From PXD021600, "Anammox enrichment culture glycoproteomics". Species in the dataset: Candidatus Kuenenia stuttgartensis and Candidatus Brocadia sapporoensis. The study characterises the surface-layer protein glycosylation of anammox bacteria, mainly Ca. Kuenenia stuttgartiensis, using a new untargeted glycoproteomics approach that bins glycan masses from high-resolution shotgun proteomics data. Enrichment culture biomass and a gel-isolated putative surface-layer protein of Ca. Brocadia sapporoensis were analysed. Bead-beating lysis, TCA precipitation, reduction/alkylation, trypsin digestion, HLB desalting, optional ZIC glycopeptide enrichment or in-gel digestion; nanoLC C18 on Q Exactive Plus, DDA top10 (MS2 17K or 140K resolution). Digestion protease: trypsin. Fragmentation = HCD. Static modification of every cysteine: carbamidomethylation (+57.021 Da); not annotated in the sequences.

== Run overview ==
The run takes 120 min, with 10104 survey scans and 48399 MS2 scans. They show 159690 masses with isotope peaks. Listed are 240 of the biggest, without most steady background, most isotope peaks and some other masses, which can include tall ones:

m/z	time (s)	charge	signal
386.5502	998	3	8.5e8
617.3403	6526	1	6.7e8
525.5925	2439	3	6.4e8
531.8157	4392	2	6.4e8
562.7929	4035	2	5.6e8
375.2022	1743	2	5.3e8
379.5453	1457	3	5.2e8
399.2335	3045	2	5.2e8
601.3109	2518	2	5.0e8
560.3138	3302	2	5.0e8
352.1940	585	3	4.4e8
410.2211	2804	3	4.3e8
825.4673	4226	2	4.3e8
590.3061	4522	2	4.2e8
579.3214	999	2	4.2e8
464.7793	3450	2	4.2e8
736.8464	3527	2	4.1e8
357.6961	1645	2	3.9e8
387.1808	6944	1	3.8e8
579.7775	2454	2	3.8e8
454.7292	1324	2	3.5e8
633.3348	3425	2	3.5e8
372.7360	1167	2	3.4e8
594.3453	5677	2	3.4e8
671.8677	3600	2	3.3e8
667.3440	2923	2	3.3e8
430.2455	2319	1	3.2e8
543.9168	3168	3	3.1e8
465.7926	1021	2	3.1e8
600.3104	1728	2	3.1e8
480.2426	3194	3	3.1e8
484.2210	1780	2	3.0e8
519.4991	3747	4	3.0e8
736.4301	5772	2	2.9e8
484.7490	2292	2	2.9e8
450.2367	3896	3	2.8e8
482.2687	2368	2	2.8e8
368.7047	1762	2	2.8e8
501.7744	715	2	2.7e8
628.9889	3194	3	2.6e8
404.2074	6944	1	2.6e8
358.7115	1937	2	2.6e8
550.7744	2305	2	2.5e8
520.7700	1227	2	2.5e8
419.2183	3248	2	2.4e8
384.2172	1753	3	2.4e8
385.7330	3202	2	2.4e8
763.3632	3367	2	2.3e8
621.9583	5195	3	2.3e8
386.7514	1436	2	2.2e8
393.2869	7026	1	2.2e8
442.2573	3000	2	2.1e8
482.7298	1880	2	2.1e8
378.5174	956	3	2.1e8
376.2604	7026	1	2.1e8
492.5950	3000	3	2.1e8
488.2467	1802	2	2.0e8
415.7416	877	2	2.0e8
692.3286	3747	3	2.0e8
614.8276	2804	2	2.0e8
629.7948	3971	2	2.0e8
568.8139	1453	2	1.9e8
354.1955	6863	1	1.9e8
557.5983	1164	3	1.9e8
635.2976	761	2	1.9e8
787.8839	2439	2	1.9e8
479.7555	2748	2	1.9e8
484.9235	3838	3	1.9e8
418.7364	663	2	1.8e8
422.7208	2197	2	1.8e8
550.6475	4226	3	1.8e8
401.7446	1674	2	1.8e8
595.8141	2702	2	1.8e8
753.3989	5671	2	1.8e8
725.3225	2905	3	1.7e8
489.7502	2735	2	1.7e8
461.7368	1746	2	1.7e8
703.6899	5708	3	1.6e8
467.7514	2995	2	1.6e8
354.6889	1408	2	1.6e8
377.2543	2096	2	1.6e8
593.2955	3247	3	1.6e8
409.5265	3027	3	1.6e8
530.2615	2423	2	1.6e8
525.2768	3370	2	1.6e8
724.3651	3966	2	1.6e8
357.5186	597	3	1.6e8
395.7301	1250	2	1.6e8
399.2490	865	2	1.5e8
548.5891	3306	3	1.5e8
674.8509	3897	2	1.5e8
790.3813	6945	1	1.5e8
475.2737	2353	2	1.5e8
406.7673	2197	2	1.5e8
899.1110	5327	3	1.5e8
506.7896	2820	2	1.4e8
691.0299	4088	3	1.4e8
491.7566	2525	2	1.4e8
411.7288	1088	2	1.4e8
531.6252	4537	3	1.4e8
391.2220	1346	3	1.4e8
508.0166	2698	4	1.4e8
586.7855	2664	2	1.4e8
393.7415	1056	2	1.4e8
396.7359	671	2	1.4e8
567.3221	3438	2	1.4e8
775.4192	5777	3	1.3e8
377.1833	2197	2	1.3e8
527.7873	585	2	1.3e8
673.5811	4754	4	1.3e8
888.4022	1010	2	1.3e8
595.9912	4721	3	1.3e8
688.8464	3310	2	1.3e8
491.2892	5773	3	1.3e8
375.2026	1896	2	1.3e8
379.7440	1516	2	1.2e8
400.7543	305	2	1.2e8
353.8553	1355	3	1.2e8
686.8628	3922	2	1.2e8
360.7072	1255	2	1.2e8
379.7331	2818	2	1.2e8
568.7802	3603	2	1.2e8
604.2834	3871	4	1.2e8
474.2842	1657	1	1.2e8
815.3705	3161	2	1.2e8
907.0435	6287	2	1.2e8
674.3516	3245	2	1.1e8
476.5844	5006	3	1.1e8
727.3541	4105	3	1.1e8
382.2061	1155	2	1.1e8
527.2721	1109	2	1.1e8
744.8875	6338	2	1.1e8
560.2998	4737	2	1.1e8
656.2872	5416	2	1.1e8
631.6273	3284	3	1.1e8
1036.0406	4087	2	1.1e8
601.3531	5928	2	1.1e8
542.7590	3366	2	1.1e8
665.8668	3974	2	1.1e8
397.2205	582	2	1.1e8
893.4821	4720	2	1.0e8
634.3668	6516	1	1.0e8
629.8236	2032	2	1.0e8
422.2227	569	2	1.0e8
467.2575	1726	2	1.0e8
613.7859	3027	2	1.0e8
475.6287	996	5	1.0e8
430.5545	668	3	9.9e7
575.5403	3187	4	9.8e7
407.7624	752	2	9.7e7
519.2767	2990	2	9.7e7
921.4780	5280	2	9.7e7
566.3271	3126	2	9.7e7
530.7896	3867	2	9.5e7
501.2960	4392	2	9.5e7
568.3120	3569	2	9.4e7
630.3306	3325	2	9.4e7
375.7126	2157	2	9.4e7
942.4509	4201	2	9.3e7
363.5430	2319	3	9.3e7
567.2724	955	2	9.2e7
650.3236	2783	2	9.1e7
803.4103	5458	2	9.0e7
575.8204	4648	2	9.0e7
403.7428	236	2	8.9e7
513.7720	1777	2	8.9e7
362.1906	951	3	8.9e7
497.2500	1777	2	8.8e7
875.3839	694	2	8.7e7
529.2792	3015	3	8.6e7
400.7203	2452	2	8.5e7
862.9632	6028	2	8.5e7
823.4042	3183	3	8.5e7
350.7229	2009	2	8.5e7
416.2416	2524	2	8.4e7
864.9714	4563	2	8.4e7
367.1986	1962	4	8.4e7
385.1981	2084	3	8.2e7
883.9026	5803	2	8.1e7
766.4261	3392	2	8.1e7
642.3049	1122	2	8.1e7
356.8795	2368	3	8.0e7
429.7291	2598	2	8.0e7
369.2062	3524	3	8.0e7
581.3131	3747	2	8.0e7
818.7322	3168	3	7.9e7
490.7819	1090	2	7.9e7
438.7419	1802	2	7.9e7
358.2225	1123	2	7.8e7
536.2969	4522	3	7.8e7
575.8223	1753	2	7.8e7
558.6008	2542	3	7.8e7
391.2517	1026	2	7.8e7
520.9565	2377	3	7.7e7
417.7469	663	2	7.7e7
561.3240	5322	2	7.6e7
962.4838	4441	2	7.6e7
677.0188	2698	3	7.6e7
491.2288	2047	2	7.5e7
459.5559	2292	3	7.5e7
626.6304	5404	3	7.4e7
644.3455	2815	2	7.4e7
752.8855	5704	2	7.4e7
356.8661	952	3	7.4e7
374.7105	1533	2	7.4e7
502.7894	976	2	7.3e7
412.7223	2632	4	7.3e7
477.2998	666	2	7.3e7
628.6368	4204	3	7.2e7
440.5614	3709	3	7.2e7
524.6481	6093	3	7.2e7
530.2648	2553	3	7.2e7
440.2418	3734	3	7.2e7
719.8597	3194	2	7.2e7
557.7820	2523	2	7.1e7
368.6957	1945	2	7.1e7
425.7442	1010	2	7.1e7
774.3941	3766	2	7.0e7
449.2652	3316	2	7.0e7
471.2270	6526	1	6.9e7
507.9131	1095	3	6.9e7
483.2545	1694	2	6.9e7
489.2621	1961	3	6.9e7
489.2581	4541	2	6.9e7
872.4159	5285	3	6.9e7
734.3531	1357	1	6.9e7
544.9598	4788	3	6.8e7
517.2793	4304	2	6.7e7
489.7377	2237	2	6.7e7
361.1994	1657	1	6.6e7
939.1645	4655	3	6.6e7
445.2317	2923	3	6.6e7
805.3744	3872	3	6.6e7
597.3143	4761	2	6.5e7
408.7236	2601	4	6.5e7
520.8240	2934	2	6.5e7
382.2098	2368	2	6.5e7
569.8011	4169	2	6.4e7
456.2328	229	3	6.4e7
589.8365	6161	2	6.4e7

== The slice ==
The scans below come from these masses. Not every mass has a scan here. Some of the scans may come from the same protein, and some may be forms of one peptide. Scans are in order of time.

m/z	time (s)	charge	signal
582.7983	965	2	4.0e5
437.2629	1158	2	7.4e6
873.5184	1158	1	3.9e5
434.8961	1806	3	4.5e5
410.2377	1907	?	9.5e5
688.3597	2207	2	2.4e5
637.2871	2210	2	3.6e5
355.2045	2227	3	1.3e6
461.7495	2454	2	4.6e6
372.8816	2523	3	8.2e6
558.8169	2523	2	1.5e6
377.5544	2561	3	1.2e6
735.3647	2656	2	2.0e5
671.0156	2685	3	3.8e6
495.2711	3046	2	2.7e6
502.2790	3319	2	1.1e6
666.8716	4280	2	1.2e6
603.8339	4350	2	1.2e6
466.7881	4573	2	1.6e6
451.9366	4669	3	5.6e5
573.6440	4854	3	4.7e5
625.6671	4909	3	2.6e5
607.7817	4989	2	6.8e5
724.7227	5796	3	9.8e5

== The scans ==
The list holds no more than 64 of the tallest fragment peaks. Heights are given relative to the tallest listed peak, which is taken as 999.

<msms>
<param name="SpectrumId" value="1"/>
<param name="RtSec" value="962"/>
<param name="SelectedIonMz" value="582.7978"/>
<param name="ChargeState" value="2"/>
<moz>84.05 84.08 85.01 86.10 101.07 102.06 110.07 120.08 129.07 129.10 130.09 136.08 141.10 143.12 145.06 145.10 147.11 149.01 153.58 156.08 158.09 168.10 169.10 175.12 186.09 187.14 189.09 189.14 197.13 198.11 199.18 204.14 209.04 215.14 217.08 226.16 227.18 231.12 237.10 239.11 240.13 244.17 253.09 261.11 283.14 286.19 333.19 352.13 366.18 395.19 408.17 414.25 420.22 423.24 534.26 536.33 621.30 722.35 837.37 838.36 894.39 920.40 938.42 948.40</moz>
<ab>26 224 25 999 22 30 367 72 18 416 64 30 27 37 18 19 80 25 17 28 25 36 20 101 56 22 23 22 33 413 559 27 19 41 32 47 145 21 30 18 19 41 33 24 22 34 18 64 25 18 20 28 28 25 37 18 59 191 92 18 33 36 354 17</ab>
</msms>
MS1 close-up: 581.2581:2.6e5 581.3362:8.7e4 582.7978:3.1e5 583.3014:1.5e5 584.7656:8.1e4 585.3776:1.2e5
Matched peaks: 175.12 [y1], 333.19 [y3], 420.22 [y4], 534.26 [y5], 621.30 [y6], 722.35 [y7], 837.37 [y8], 938.42 [y9], 227.18 [b2], 158.09 [y1-NH3], 199.18 [a2], 187.14 [internal IT-CO], 189.09 [internal TS], 197.13 [internal IT-H2O], 215.14 [internal IT], 217.08 [internal TD], 86.10 [Imm-L/I]
Potential peptides: {"IITDTSNSSAR": "almost certain"}

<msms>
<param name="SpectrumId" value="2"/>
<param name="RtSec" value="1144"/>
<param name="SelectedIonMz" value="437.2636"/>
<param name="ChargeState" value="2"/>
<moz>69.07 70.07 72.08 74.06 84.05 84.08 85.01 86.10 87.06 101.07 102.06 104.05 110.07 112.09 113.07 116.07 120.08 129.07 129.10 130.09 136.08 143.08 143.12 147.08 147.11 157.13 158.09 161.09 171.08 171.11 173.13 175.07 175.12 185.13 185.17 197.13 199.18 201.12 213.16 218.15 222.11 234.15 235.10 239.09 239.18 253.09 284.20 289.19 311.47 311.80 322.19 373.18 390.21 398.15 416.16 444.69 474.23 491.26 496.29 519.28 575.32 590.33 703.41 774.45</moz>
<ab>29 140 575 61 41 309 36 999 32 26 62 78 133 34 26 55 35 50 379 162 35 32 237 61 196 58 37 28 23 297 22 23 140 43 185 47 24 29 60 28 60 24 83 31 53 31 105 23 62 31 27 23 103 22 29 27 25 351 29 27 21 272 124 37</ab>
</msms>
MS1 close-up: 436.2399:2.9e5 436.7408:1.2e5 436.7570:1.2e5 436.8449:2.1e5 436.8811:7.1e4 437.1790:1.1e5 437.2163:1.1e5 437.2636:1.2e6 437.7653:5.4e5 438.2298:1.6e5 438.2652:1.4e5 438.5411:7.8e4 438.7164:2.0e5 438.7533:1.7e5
Matched peaks: 175.12 [y1], 390.21 [y4], 491.26 [y5], 590.33 [y6], 703.41 [y7], 774.45 [y8], 171.11 [b2], 284.20 [b3], 158.09 [y1-NH3], 373.18 [y4-NH3], 474.23 [y5-NH3], 143.12 [a2], 157.13 [internal AI-CO], 173.13 [internal VT-CO], 185.13 [internal AI], 185.17 [internal IV-CO], 201.12 [internal VT], 213.16 [internal IV], 72.08 [Imm-V], 74.06 [Imm-T], 86.10 [Imm-L/I], 112.09 [Imm-R-NH3]
Potential peptides: {"VAIVTGGTR": "almost certain"}

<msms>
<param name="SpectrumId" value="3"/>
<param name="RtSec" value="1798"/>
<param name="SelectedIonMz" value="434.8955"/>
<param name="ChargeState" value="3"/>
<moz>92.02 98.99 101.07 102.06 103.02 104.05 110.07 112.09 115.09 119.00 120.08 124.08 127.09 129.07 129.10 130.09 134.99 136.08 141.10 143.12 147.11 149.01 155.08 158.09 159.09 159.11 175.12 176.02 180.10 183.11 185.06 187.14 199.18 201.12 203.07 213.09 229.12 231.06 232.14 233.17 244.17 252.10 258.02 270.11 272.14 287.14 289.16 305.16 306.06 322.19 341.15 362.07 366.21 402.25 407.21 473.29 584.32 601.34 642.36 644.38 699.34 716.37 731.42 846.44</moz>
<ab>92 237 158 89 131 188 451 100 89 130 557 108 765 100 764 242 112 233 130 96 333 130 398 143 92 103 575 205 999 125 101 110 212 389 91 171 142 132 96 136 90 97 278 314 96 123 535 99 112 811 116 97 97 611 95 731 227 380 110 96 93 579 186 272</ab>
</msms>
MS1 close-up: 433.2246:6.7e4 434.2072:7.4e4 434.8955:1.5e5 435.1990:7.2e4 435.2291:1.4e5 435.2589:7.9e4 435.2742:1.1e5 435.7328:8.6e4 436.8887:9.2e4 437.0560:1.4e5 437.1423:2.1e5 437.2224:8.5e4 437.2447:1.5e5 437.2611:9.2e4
Matched peaks: 175.12 [y1], 644.38 [y5], 731.42 [y6], 366.21 [y6++], 846.44 [y7], 229.12 [b2], 158.09 [y1-NH3], 201.12 [a2], 112.09 [Imm-R-NH3]
Potential peptides: {"IDDLDSNLNKR": "highly likely"}

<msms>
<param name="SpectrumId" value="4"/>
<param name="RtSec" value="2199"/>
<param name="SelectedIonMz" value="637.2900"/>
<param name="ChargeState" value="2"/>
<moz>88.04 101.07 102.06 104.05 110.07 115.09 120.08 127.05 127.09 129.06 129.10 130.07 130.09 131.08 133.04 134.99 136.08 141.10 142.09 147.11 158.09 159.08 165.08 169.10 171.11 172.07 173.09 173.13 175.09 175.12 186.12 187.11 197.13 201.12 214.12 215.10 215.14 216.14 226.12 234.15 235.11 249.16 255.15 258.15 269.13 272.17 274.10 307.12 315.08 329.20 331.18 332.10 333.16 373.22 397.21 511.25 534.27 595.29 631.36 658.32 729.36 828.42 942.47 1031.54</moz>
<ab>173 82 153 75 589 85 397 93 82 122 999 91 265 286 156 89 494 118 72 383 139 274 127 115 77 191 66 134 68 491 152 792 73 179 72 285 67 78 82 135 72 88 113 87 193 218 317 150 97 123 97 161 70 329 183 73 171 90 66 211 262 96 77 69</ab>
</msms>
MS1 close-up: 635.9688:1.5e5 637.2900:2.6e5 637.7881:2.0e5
Matched peaks: 147.11 [y1], 234.15 [y2], 397.21 [y3], 511.25 [y4], 658.32 [y5], 729.36 [y6], 828.42 [y7], 942.47 [y8], 172.07 [b2], 332.10 [b3], 129.10 [y1-H2O], 130.09 [y1-NH3], 216.14 [y2-H2O], 315.08 [b3-NH3], 333.16 [internal AFN], 120.08 [Imm-F], 133.04 [Imm-C(cam)], 136.08 [Imm-Y]
Potential peptides: {"NGCNVAFNYSK": "almost certain"}

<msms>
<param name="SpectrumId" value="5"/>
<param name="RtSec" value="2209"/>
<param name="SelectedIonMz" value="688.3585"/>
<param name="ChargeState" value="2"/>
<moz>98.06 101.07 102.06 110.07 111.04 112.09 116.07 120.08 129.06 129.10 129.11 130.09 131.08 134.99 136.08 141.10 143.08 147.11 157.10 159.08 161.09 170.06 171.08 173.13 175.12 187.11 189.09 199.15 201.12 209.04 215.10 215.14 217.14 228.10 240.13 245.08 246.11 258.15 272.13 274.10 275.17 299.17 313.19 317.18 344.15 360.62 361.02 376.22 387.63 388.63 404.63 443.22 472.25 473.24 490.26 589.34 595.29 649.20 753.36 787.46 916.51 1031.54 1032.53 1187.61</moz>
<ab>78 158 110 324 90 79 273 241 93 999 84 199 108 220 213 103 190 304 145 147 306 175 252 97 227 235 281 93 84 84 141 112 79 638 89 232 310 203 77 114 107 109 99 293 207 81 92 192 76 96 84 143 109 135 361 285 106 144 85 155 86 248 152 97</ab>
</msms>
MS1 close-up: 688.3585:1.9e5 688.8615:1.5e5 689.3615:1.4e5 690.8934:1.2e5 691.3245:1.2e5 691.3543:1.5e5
Matched peaks: 147.11 [y1], 275.17 [y2], 376.22 [y3], 490.26 [y4], 589.34 [y5], 787.46 [y7], 916.51 [y8], 1031.54 [y9], 189.09 [b2], 246.11 [b3], 129.10 [y1-H2O], 130.09 [y1-NH3], 258.15 [y2-NH3], 472.25 [y4-H2O], 473.24 [y4-NH3], 171.08 [b2-H2O], 228.10 [b3-H2O], 161.09 [a2], 272.13 [internal GVD], 313.19 [internal VVN], 344.15 [internal VDE], 443.22 [internal VDEV], 101.07 [Imm-Q], 102.06 [Imm-E]
Potential peptides: {"STGVDEVVVNTQK": "almost certain"}

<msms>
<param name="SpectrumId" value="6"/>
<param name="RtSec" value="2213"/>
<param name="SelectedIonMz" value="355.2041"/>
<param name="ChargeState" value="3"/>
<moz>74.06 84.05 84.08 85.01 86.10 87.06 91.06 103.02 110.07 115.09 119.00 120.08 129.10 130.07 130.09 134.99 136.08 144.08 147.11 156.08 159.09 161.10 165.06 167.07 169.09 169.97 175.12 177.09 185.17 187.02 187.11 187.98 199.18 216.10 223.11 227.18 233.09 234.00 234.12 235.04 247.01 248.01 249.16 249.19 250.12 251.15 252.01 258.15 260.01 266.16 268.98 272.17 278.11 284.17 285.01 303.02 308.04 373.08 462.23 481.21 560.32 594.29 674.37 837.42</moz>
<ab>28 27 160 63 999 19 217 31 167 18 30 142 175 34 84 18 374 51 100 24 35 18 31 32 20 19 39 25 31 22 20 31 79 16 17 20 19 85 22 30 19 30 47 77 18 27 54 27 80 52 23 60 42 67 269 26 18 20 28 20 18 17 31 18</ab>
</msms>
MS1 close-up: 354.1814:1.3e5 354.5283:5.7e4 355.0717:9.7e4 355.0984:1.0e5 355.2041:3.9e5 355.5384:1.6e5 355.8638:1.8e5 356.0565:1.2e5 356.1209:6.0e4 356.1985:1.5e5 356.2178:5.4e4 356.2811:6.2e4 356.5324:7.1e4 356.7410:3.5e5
Matched peaks: 147.11 [y1], 74.06 [y1++], 284.17 [y2], 560.32 [y4], 674.37 [y5], 837.42 [y6], 227.18 [b2], 129.10 [y1-H2O], 130.09 [y1-NH3], 266.16 [y2-H2O], 199.18 [a2], 250.12 [internal YN-CO], 251.15 [internal LH], 278.11 [internal YN], 84.08 [Imm-K-NH3], 86.10 [Imm-L/I], 87.06 [Imm-N], 110.07 [Imm-H], 136.08 [Imm-Y]
Potential peptides: {"IIYNYLHK": "highly likely"}

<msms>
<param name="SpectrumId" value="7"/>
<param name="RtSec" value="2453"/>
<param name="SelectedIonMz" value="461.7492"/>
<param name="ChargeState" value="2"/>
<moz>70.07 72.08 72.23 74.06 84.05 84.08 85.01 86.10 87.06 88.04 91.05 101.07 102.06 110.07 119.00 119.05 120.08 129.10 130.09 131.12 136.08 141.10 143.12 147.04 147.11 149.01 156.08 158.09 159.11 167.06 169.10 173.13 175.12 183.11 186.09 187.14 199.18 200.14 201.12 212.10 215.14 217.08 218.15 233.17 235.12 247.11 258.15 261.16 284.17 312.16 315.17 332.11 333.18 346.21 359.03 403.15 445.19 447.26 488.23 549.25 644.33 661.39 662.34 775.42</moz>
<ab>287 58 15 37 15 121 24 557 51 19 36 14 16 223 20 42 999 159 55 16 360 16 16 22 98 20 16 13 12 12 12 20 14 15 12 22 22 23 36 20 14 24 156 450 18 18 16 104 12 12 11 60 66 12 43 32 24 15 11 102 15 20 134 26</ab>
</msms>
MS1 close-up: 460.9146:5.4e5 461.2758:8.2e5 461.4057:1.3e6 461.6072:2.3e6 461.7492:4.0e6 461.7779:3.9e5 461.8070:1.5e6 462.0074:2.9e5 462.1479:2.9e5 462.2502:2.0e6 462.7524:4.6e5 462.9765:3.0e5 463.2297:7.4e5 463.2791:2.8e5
Matched peaks: 147.11 [y1], 218.15 [y2], 333.18 [y3], 549.25 [y5], 662.34 [y6], 775.42 [y7], 261.16 [b2], 129.10 [y1-H2O], 130.09 [y1-NH3], 200.14 [y2-H2O], 201.12 [y2-NH3], 315.17 [y3-H2O], 445.19 [y4-NH3], 644.33 [y6-H2O], 233.17 [a2], 217.08 [internal SE], 332.11 [internal SED], 403.15 [internal SEDA], 84.05 [Imm-E-H2O], 84.08 [Imm-K-NH3], 86.10 [Imm-L/I], 88.04 [Imm-D], 102.06 [Imm-E], 120.08 [Imm-F]
Potential peptides: {"FLLSEDAK": "almost certain"}

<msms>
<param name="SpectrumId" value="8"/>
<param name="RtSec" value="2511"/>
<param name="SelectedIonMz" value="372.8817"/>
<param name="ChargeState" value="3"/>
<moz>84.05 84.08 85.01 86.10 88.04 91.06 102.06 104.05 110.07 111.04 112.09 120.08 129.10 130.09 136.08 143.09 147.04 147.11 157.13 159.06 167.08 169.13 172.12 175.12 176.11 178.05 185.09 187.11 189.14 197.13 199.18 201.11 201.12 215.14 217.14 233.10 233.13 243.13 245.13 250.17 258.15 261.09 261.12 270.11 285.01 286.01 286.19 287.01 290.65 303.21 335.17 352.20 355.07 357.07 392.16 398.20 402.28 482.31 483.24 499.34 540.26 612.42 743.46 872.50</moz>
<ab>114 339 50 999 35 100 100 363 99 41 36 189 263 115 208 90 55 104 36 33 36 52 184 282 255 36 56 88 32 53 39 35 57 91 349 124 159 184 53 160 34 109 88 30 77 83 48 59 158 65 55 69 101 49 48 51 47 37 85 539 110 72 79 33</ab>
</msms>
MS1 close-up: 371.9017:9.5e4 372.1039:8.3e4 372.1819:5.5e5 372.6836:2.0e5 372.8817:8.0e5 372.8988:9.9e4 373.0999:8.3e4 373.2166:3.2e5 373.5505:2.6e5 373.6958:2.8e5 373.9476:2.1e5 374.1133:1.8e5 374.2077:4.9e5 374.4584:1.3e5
Matched peaks: 175.12 [y1], 303.21 [y2], 402.28 [y3], 499.34 [y4], 250.17 [y4++], 612.42 [y5], 743.46 [y6], 872.50 [y7], 245.13 [b2], 286.19 [y2-NH3], 482.31 [y4-NH3], 217.14 [a2], 84.05 [Imm-E-H2O], 84.08 [Imm-K-NH3], 86.10 [Imm-L/I], 102.06 [Imm-E], 104.05 [Imm-M], 112.09 [Imm-R-NH3]
Potential peptides: {"MIEMIPVKR": "almost certain"}

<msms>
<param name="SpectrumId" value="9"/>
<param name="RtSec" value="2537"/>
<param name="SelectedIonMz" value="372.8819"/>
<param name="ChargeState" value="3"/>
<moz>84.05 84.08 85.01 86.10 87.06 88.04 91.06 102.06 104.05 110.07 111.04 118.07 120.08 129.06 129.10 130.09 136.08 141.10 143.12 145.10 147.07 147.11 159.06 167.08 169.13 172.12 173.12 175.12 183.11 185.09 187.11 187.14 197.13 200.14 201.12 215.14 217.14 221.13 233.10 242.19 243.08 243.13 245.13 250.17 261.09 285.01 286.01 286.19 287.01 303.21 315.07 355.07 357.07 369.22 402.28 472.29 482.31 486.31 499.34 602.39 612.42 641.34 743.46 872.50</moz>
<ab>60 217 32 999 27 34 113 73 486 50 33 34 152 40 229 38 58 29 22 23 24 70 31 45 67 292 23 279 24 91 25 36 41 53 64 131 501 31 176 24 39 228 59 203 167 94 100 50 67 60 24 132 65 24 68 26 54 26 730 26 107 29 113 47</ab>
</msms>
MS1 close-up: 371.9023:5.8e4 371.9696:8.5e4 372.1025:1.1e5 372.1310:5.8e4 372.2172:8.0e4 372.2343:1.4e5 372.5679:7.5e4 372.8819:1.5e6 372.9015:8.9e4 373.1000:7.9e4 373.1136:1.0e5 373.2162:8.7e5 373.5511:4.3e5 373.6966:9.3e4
The same precursor as scan 8 and at about the same time. The peaks in common include that scan's y1, y2, y3, y4, y4++, y5, y6 and y7.
Matched peaks: 175.12 [y1], 303.21 [y2], 402.28 [y3], 499.34 [y4], 250.17 [y4++], 612.42 [y5], 743.46 [y6], 872.50 [y7], 245.13 [b2], 286.19 [y2-NH3], 482.31 [y4-NH3], 217.14 [a2], 169.13 [internal PV-CO], 197.13 [internal PV], 215.14 [internal IE-CO], 233.10 [internal EM-CO], 243.08 [internal EM-H2O], 243.13 [internal IE], 261.09 [internal EM], 84.05 [Imm-E-H2O], 84.08 [Imm-K-NH3], 86.10 [Imm-L/I], 102.06 [Imm-E], 104.05 [Imm-M]
Potential peptides: {"MIEMIPVKR": "almost certain"}

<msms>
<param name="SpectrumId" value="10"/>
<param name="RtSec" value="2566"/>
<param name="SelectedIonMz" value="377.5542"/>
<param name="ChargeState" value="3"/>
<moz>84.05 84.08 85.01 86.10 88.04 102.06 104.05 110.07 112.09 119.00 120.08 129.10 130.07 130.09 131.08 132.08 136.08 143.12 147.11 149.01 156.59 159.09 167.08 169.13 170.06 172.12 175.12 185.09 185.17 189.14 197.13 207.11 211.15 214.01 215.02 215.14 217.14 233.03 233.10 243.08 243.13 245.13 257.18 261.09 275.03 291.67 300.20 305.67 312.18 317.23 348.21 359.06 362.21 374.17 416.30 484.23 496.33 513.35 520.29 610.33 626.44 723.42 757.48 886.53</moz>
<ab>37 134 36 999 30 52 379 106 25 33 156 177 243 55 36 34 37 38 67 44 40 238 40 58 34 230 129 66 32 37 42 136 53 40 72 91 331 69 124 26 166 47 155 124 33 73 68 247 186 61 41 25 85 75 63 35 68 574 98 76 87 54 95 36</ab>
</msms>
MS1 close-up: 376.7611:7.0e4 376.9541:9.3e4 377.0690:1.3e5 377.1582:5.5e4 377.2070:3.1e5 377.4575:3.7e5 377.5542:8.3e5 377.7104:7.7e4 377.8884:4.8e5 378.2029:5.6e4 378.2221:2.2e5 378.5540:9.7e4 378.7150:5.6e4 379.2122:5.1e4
Relative to scan 9, this peptide measures about 14.02 Da heavier. Recurring here: scan 9's b2 and y1. Shifted by that mass, divided by the ion's charge: scan 9's y2 to 317.23, y3 to 416.30, y4 to 513.35, y4++ to 257.18, y5 to 626.44.
Matched peaks: 175.12 [y1], 317.23 [y2], 416.30 [y3], 513.35 [y4], 257.18 [y4++], 626.44 [y5], 757.48 [y6], 886.53 [y7], 245.13 [b2], 374.17 [b3], 300.20 [y2-NH3], 496.33 [y4-NH3], 217.14 [a2], 169.13 [internal PV-CO], 197.13 [internal PV], 211.15 [internal IP], 215.14 [internal IE-CO], 233.10 [internal EM-CO], 243.08 [internal EM-H2O], 243.13 [internal IE], 261.09 [internal EM], 84.05 [Imm-E-H2O], 86.10 [Imm-L/I], 102.06 [Imm-E], 104.05 [Imm-M], 112.09 [Imm-R-NH3]
Potential peptides: {"MIEMIPVK(+14.02)R": "highly likely"}

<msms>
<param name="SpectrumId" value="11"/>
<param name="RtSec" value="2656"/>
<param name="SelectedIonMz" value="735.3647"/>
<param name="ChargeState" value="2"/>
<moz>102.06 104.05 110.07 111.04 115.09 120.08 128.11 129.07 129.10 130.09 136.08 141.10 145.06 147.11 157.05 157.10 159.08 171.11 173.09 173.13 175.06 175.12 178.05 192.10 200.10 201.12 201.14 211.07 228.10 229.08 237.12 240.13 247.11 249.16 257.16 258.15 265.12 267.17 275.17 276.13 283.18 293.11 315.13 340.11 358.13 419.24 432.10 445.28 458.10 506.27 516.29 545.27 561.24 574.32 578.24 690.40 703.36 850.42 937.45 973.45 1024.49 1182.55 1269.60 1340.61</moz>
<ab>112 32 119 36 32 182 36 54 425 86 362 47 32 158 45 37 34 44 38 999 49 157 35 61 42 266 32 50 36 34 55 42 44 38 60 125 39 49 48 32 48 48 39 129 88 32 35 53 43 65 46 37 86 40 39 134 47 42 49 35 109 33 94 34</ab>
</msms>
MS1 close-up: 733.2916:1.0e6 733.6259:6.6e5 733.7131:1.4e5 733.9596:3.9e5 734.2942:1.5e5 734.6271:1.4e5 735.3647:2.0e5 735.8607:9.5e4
Matched peaks: 147.11 [y1], 275.17 [y2], 445.28 [y4], 574.32 [y5], 703.36 [y6], 850.42 [y7], 937.45 [y8], 1024.49 [y9], 1182.55 [y11], 1269.60 [y12], 201.12 [b2], 129.10 [y1-H2O], 130.09 [y1-NH3], 257.16 [y2-H2O], 258.15 [y2-NH3], 173.13 [a2], 145.06 [internal SG], 159.08 [internal GT], 171.11 [internal AV], 102.06 [Imm-E], 120.08 [Imm-F]
Potential peptides: {"TVSGTSSFEEAVQK": "almost certain"}

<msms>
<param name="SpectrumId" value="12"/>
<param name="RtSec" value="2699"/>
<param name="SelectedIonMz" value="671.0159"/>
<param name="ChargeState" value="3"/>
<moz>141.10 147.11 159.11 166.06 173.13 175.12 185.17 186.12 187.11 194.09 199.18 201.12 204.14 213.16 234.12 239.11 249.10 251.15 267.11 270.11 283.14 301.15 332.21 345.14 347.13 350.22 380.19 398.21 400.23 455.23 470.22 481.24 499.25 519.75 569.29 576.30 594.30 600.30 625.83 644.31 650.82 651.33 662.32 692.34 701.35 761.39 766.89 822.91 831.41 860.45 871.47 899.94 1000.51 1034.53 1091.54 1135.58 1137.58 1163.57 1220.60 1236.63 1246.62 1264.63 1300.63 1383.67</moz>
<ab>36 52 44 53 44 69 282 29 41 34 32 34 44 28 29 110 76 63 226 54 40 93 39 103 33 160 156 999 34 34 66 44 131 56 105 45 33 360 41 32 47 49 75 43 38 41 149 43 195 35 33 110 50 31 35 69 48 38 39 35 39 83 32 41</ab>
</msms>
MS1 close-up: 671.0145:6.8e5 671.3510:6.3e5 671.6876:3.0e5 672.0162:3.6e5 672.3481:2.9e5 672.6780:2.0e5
Matched peaks: 147.11 [y1], 204.14 [y2], 1246.62 [y11], 1383.67 [y12], 692.34 [y12++], 187.11 [b2], 186.12 [y2-H2O], 301.15 [y3-NH3], 398.21 [b5-H2O], 1163.57 [b12-H2O], 1220.60 [b13-H2O], 159.11 [a2], 350.22 [internal VLH]
Potential peptides: {"VSASAVLHADETGWRLNGK": "about even"}

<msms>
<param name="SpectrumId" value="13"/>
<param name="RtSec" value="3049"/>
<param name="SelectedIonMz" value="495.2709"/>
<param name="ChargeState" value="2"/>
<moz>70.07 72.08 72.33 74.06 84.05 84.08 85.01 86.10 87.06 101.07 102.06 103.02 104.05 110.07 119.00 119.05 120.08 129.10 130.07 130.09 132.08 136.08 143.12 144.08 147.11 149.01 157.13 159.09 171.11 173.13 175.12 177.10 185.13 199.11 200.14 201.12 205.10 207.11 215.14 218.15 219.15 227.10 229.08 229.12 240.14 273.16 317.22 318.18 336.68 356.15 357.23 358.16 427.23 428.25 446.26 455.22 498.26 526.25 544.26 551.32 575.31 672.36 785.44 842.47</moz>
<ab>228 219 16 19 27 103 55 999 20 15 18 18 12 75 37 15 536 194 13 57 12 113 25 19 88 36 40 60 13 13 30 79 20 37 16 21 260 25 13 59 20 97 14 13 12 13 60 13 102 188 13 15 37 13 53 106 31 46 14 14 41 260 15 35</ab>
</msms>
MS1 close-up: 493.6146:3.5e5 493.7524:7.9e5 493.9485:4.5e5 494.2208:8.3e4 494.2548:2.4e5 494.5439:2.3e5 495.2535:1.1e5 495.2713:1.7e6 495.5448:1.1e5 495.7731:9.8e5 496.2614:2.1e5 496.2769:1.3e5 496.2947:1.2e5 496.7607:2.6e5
Matched peaks: 147.11 [y1], 218.15 [y2], 317.22 [y3], 446.26 [y4], 575.31 [y5], 672.36 [y6], 336.68 [y6++], 785.44 [y7], 842.47 [y8], 205.10 [b2], 318.18 [b3], 129.10 [y1-H2O], 130.09 [y1-NH3], 200.14 [y2-H2O], 201.12 [y2-NH3], 428.25 [y4-H2O], 177.10 [a2], 143.12 [internal GL-CO], 171.11 [internal GL], 199.11 [internal PE-CO], 227.10 [internal PE], 229.12 [internal EV], 356.15 [internal PEE], 358.16 [internal EEV], 455.22 [internal PEEV], 526.25 [internal PEEVA], 70.07 [Imm-P], 72.08 [Imm-V], 84.05 [Imm-E-H2O], 84.08 [Imm-K-NH3], 86.10 [Imm-L/I], 102.06 [Imm-E], 120.08 [Imm-F]
Potential peptides: {"FGLPEEVAK": "almost certain"}

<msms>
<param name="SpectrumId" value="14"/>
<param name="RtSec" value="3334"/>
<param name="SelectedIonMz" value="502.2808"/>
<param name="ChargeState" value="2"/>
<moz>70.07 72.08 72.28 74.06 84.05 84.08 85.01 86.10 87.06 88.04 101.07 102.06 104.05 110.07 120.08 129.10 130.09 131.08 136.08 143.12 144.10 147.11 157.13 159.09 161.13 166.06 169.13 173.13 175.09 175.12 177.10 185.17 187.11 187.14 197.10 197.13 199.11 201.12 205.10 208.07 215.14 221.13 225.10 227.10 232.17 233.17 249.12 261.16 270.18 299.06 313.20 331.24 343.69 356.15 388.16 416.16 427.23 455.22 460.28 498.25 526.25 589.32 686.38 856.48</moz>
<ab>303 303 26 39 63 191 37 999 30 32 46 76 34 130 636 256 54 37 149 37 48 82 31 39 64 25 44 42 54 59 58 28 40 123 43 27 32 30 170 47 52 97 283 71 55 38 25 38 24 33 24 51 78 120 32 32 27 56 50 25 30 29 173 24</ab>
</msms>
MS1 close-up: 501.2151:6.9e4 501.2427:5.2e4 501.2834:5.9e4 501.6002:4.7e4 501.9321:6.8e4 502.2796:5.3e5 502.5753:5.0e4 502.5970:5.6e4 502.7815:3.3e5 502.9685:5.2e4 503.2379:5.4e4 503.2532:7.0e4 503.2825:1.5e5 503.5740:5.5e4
Matched peaks: nothing assigned
Potential peptides: no confident match

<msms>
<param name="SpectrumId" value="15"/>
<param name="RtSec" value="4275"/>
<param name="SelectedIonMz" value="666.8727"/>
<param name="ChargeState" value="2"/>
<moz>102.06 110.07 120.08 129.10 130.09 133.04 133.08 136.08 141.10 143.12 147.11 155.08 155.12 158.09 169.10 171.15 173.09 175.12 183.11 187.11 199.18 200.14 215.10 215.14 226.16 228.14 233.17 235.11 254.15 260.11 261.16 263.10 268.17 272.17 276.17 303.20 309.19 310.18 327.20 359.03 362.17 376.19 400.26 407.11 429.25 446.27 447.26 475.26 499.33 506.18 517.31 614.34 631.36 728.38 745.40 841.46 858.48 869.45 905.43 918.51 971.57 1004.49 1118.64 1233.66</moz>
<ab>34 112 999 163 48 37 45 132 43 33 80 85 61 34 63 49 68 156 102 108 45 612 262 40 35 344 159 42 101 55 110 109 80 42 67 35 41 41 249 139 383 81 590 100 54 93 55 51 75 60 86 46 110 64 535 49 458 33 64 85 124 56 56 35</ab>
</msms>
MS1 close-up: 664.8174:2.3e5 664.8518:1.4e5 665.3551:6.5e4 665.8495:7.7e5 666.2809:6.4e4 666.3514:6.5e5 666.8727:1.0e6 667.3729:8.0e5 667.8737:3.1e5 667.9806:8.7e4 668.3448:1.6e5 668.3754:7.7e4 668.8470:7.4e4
Matched peaks: 175.12 [y1], 276.17 [y2], 446.27 [y4], 517.31 [y5], 631.36 [y6], 745.40 [y7], 858.48 [y8], 971.57 [y9], 1118.64 [y10], 1233.66 [y11], 215.10 [b2], 362.17 [b3], 475.26 [b4], 158.09 [y1-NH3], 429.25 [y4-NH3], 728.38 [y7-NH3], 841.46 [y8-NH3], 869.45 [b8-H2O], 187.11 [a2], 447.26 [a4], 233.17 [internal FL-CO], 235.11 [internal DF-CO], 261.16 [internal FL], 263.10 [internal DF], 376.19 [internal DFL], 120.08 [Imm-F]
Potential peptides: {"VDFLINNAGITR": "almost certain"}
Probable second peptide in the scan: NLVVCMDVPGVK, charge 2, m/z 665.85; its peaks: 147.11 [y1], 228.14 [b2], 303.20 [y3], 327.20 [b3], 400.26 [y4], 499.33 [y5], 905.43 [y8], 1004.49 [y9]

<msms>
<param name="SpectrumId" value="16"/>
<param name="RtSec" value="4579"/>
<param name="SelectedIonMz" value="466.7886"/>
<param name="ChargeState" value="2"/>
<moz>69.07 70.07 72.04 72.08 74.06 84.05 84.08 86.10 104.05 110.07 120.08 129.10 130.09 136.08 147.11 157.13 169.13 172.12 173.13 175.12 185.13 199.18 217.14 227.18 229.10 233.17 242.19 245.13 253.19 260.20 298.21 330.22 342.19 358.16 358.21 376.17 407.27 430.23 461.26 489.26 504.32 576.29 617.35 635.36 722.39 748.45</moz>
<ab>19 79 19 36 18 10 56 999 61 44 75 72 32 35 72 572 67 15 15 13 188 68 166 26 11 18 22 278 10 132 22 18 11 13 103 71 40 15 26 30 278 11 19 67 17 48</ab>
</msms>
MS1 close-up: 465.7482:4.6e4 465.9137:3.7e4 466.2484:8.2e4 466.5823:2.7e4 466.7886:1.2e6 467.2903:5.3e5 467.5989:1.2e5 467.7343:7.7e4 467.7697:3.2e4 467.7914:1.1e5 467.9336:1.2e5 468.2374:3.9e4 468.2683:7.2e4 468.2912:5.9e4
Matched peaks: 147.11 [y1], 260.20 [y2], 407.27 [y3], 504.32 [y4], 635.36 [y5], 748.45 [y6], 185.13 [b2], 298.21 [b3], 129.10 [y1-H2O], 130.09 [y1-NH3], 242.19 [y2-H2O], 157.13 [a2], 199.18 [internal LI-CO], 217.14 [internal PF-CO], 227.18 [internal LI], 229.10 [internal MP], 245.13 [internal PF], 342.19 [internal IMP], 358.21 [internal PFI], 376.17 [internal MPF], 489.26 [internal IMPF], 70.07 [Imm-P], 84.08 [Imm-K-NH3], 86.10 [Imm-L/I], 104.05 [Imm-M], 120.08 [Imm-F]
Potential peptides: {"ALIMPFIK": "almost certain"}

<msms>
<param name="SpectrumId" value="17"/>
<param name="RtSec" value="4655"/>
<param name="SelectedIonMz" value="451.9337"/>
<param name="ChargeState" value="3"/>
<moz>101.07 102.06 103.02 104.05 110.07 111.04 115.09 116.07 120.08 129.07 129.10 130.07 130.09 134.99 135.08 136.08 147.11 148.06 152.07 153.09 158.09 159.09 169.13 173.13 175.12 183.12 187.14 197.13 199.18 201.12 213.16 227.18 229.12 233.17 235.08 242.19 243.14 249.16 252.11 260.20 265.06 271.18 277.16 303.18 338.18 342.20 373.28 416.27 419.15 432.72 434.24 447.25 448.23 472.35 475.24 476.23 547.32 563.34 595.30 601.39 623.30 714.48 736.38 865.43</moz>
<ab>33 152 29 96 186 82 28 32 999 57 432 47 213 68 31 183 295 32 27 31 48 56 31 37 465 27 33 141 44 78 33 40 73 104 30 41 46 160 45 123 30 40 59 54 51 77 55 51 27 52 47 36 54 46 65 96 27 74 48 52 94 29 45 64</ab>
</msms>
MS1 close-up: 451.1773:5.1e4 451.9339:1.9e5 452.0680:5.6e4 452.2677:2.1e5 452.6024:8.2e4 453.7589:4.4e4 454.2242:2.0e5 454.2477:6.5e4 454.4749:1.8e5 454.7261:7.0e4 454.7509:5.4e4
Matched peaks: 147.11 [y1], 260.20 [y2], 373.28 [y3], 187.14 [y3++], 472.35 [y4], 601.39 [y5], 714.48 [y6], 129.10 [y1-H2O], 130.09 [y1-NH3], 242.19 [y2-H2O], 338.18 [b3-H2O], 475.24 [b4-H2O], 476.23 [b4-NH3], 623.30 [b5-NH3], 736.38 [b6-NH3], 865.43 [b7-NH3], 432.72 [b7-H2O++], 101.07 [a1], 199.18 [internal LL-CO], 201.12 [internal EV-CO], 213.16 [internal VL], 227.18 [internal LL], 229.12 [internal EV], 243.14 [internal IE], 252.11 [internal NH], 342.20 [internal IEV], 102.06 [Imm-E], 110.07 [Imm-H], 120.08 [Imm-F]
Potential peptides: {"QINHFIEVLLK": "highly likely"}

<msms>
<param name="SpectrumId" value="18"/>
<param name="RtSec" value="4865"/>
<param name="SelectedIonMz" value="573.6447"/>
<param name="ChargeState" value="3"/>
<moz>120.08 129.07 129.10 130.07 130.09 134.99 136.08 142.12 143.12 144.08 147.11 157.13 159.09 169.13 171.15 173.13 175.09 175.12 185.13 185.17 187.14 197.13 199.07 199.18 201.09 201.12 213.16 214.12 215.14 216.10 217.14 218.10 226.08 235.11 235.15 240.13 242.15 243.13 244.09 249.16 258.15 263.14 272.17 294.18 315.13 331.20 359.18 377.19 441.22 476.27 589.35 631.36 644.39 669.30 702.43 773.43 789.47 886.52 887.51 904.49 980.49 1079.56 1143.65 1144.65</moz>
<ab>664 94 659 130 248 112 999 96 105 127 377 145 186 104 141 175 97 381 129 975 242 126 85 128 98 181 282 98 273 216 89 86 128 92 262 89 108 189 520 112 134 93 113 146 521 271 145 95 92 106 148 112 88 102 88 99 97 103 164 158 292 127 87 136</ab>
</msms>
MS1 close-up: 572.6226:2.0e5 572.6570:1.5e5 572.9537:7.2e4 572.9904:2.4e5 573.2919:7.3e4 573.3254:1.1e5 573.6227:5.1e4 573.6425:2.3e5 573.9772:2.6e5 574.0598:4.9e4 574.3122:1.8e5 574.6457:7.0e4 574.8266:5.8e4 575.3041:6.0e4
Matched peaks: 147.11 [y1], 294.18 [y2], 631.36 [y5], 980.49 [y8], 1079.56 [y9], 213.16 [b2], 129.10 [y1-H2O], 130.09 [y1-NH3], 185.17 [a2], 315.13 [internal NEA], 120.08 [Imm-F], 136.08 [Imm-Y]
Potential peptides: {"LVNEALVGEYHSIFK": "highly likely"}

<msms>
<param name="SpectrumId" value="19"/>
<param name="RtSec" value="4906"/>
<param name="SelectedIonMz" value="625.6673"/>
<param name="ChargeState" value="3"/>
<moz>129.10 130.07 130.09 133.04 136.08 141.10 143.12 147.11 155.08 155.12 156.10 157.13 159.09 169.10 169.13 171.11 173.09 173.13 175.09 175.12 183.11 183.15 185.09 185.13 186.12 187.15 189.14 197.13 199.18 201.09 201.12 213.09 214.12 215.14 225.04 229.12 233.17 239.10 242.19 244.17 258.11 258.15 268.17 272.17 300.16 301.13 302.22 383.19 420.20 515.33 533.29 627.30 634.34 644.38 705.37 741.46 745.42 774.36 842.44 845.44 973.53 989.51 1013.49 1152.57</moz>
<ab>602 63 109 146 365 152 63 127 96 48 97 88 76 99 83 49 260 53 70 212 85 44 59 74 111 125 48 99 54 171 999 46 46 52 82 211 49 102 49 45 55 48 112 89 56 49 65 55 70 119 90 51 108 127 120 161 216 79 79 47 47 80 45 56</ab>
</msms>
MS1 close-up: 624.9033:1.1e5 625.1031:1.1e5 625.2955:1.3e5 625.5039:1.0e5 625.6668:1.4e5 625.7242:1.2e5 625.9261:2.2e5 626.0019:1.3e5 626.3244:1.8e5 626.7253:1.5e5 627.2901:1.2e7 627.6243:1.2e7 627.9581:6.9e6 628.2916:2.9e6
Matched peaks: 189.14 [y1], 302.22 [y2], 515.33 [y4], 644.38 [y5], 745.42 [y6], 627.30 [b6], 774.36 [b7], 1013.49 [b10-H2O], 244.17 [a3]
Potential peptides: {"TGISHMFIGSVTENVIR(+14.02)": "less likely", "TGISHMFIGSVTE(+14.02)NVIR": "less likely"}

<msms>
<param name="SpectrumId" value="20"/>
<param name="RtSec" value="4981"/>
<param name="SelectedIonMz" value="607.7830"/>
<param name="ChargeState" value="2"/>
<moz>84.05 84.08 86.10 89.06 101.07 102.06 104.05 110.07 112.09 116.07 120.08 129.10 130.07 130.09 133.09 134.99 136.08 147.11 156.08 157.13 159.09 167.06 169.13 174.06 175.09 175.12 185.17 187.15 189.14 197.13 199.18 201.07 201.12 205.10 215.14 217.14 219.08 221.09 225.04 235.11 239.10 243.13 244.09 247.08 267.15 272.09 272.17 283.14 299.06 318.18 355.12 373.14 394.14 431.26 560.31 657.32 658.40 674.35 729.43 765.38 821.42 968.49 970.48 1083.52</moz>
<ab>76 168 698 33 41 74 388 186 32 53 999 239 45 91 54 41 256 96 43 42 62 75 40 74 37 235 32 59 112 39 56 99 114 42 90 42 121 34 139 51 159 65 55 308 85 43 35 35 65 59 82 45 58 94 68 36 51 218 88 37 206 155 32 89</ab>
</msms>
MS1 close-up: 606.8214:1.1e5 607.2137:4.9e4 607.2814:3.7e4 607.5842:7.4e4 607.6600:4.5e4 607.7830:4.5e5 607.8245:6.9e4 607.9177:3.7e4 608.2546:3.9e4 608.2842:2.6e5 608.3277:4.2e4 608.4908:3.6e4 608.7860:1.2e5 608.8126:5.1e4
Matched peaks: 175.12 [y1], 318.18 [y2], 431.26 [y3], 560.31 [y4], 674.35 [y5], 821.42 [y6], 968.49 [y7], 1083.52 [y8], 247.08 [b2], 394.14 [b3], 657.32 [y5-NH3], 219.08 [a2], 215.14 [internal EI-CO], 243.13 [internal EI], 244.09 [internal NE], 84.05 [Imm-E-H2O], 86.10 [Imm-L/I], 102.06 [Imm-E], 104.05 [Imm-M], 112.09 [Imm-R-NH3], 120.08 [Imm-F]
Potential peptides: {"MDFFNEIE(+14.02)R": "more likely than not", "MDFFNEIER(+14.02)": "less likely"}

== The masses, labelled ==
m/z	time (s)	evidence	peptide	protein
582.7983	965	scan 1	IITDTSNSSAR	DUF58 domain-containing protein (Q1Q2F0)
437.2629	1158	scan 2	VAIVTGGTR	fabG
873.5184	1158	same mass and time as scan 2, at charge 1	VAIVTGGTR	fabG
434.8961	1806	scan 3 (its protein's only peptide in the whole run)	IDDLDSNLNKR	t-SNARE coiled-coil homology domain-containing protein (Q1PYQ3) (rests on one peptide)
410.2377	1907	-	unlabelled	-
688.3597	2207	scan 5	STGVDEVVVNTQK	DUF58 domain-containing protein (Q1Q2F0)
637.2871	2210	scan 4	NGCNVAFNYSK	fabG
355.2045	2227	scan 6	IIYNYLHK	gmhA
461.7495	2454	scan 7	FLLSEDAK	fabG
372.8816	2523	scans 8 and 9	MIEMIPVKR	fabG
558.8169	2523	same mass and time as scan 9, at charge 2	MIEMIPVKR	fabG
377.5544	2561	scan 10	MIEMIPVK(+14.02)R	fabG
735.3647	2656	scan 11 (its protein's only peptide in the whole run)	TVSGTSSFEEAVQK	nuoB (rests on one peptide)
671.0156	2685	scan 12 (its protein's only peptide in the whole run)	VSASAVLHADETGWRLNGK (uncertain)	Uncharacterized protein (Q1PX97), if the peptide is right (rests on one peptide)
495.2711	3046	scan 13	FGLPEEVAK	fabG
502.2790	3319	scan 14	unlabelled	-
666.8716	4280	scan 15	VDFLINNAGITR	fabG
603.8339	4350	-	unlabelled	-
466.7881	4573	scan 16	ALIMPFIK	fabG
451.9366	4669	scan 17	QINHFIEVLLK	gmhA
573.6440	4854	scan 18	LVNEALVGEYHSIFK	DUF58 domain-containing protein (Q1Q2F0)
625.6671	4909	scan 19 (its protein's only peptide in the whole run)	TGISHMFIGSVTENVIR(+14.02) (only a guess)	Universal stress protein (A0A2C9CGZ0), if the peptide is right (rests on one peptide)
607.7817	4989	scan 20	MDFFNEIE(+14.02)R (site uncertain)	gmhA
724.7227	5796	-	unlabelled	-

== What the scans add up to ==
- Scans 1, 5 and 18: 3 peptides of DUF58 domain-containing protein (KsCSTR_19150, Q1Q2F0, Kuenenia stuttgartiensis). These scans cover residues 20-34, 234-244 and 264-276 of its 293 residues.
- Scans 2, 4, 7, 8, 9, 10, 13, 15 and 16: 7 peptides of 3-oxoacyl-[acyl-carrier-protein] reductase (fabG, Q1Q325, Kuenenia stuttgartiensis). These scans cover residues 7-15, 28-38, 84-95, 124-131, 204-221 and 225-232 of its 247 residues.
- Scans 6, 17 and 20: 3 peptides of Similar to phosphoheptose isomerase (gmhA, Q1Q6W1, Kuenenia stuttgartiensis). These scans cover residues 3-11, 27-37 and 185-192 of its 192 residues.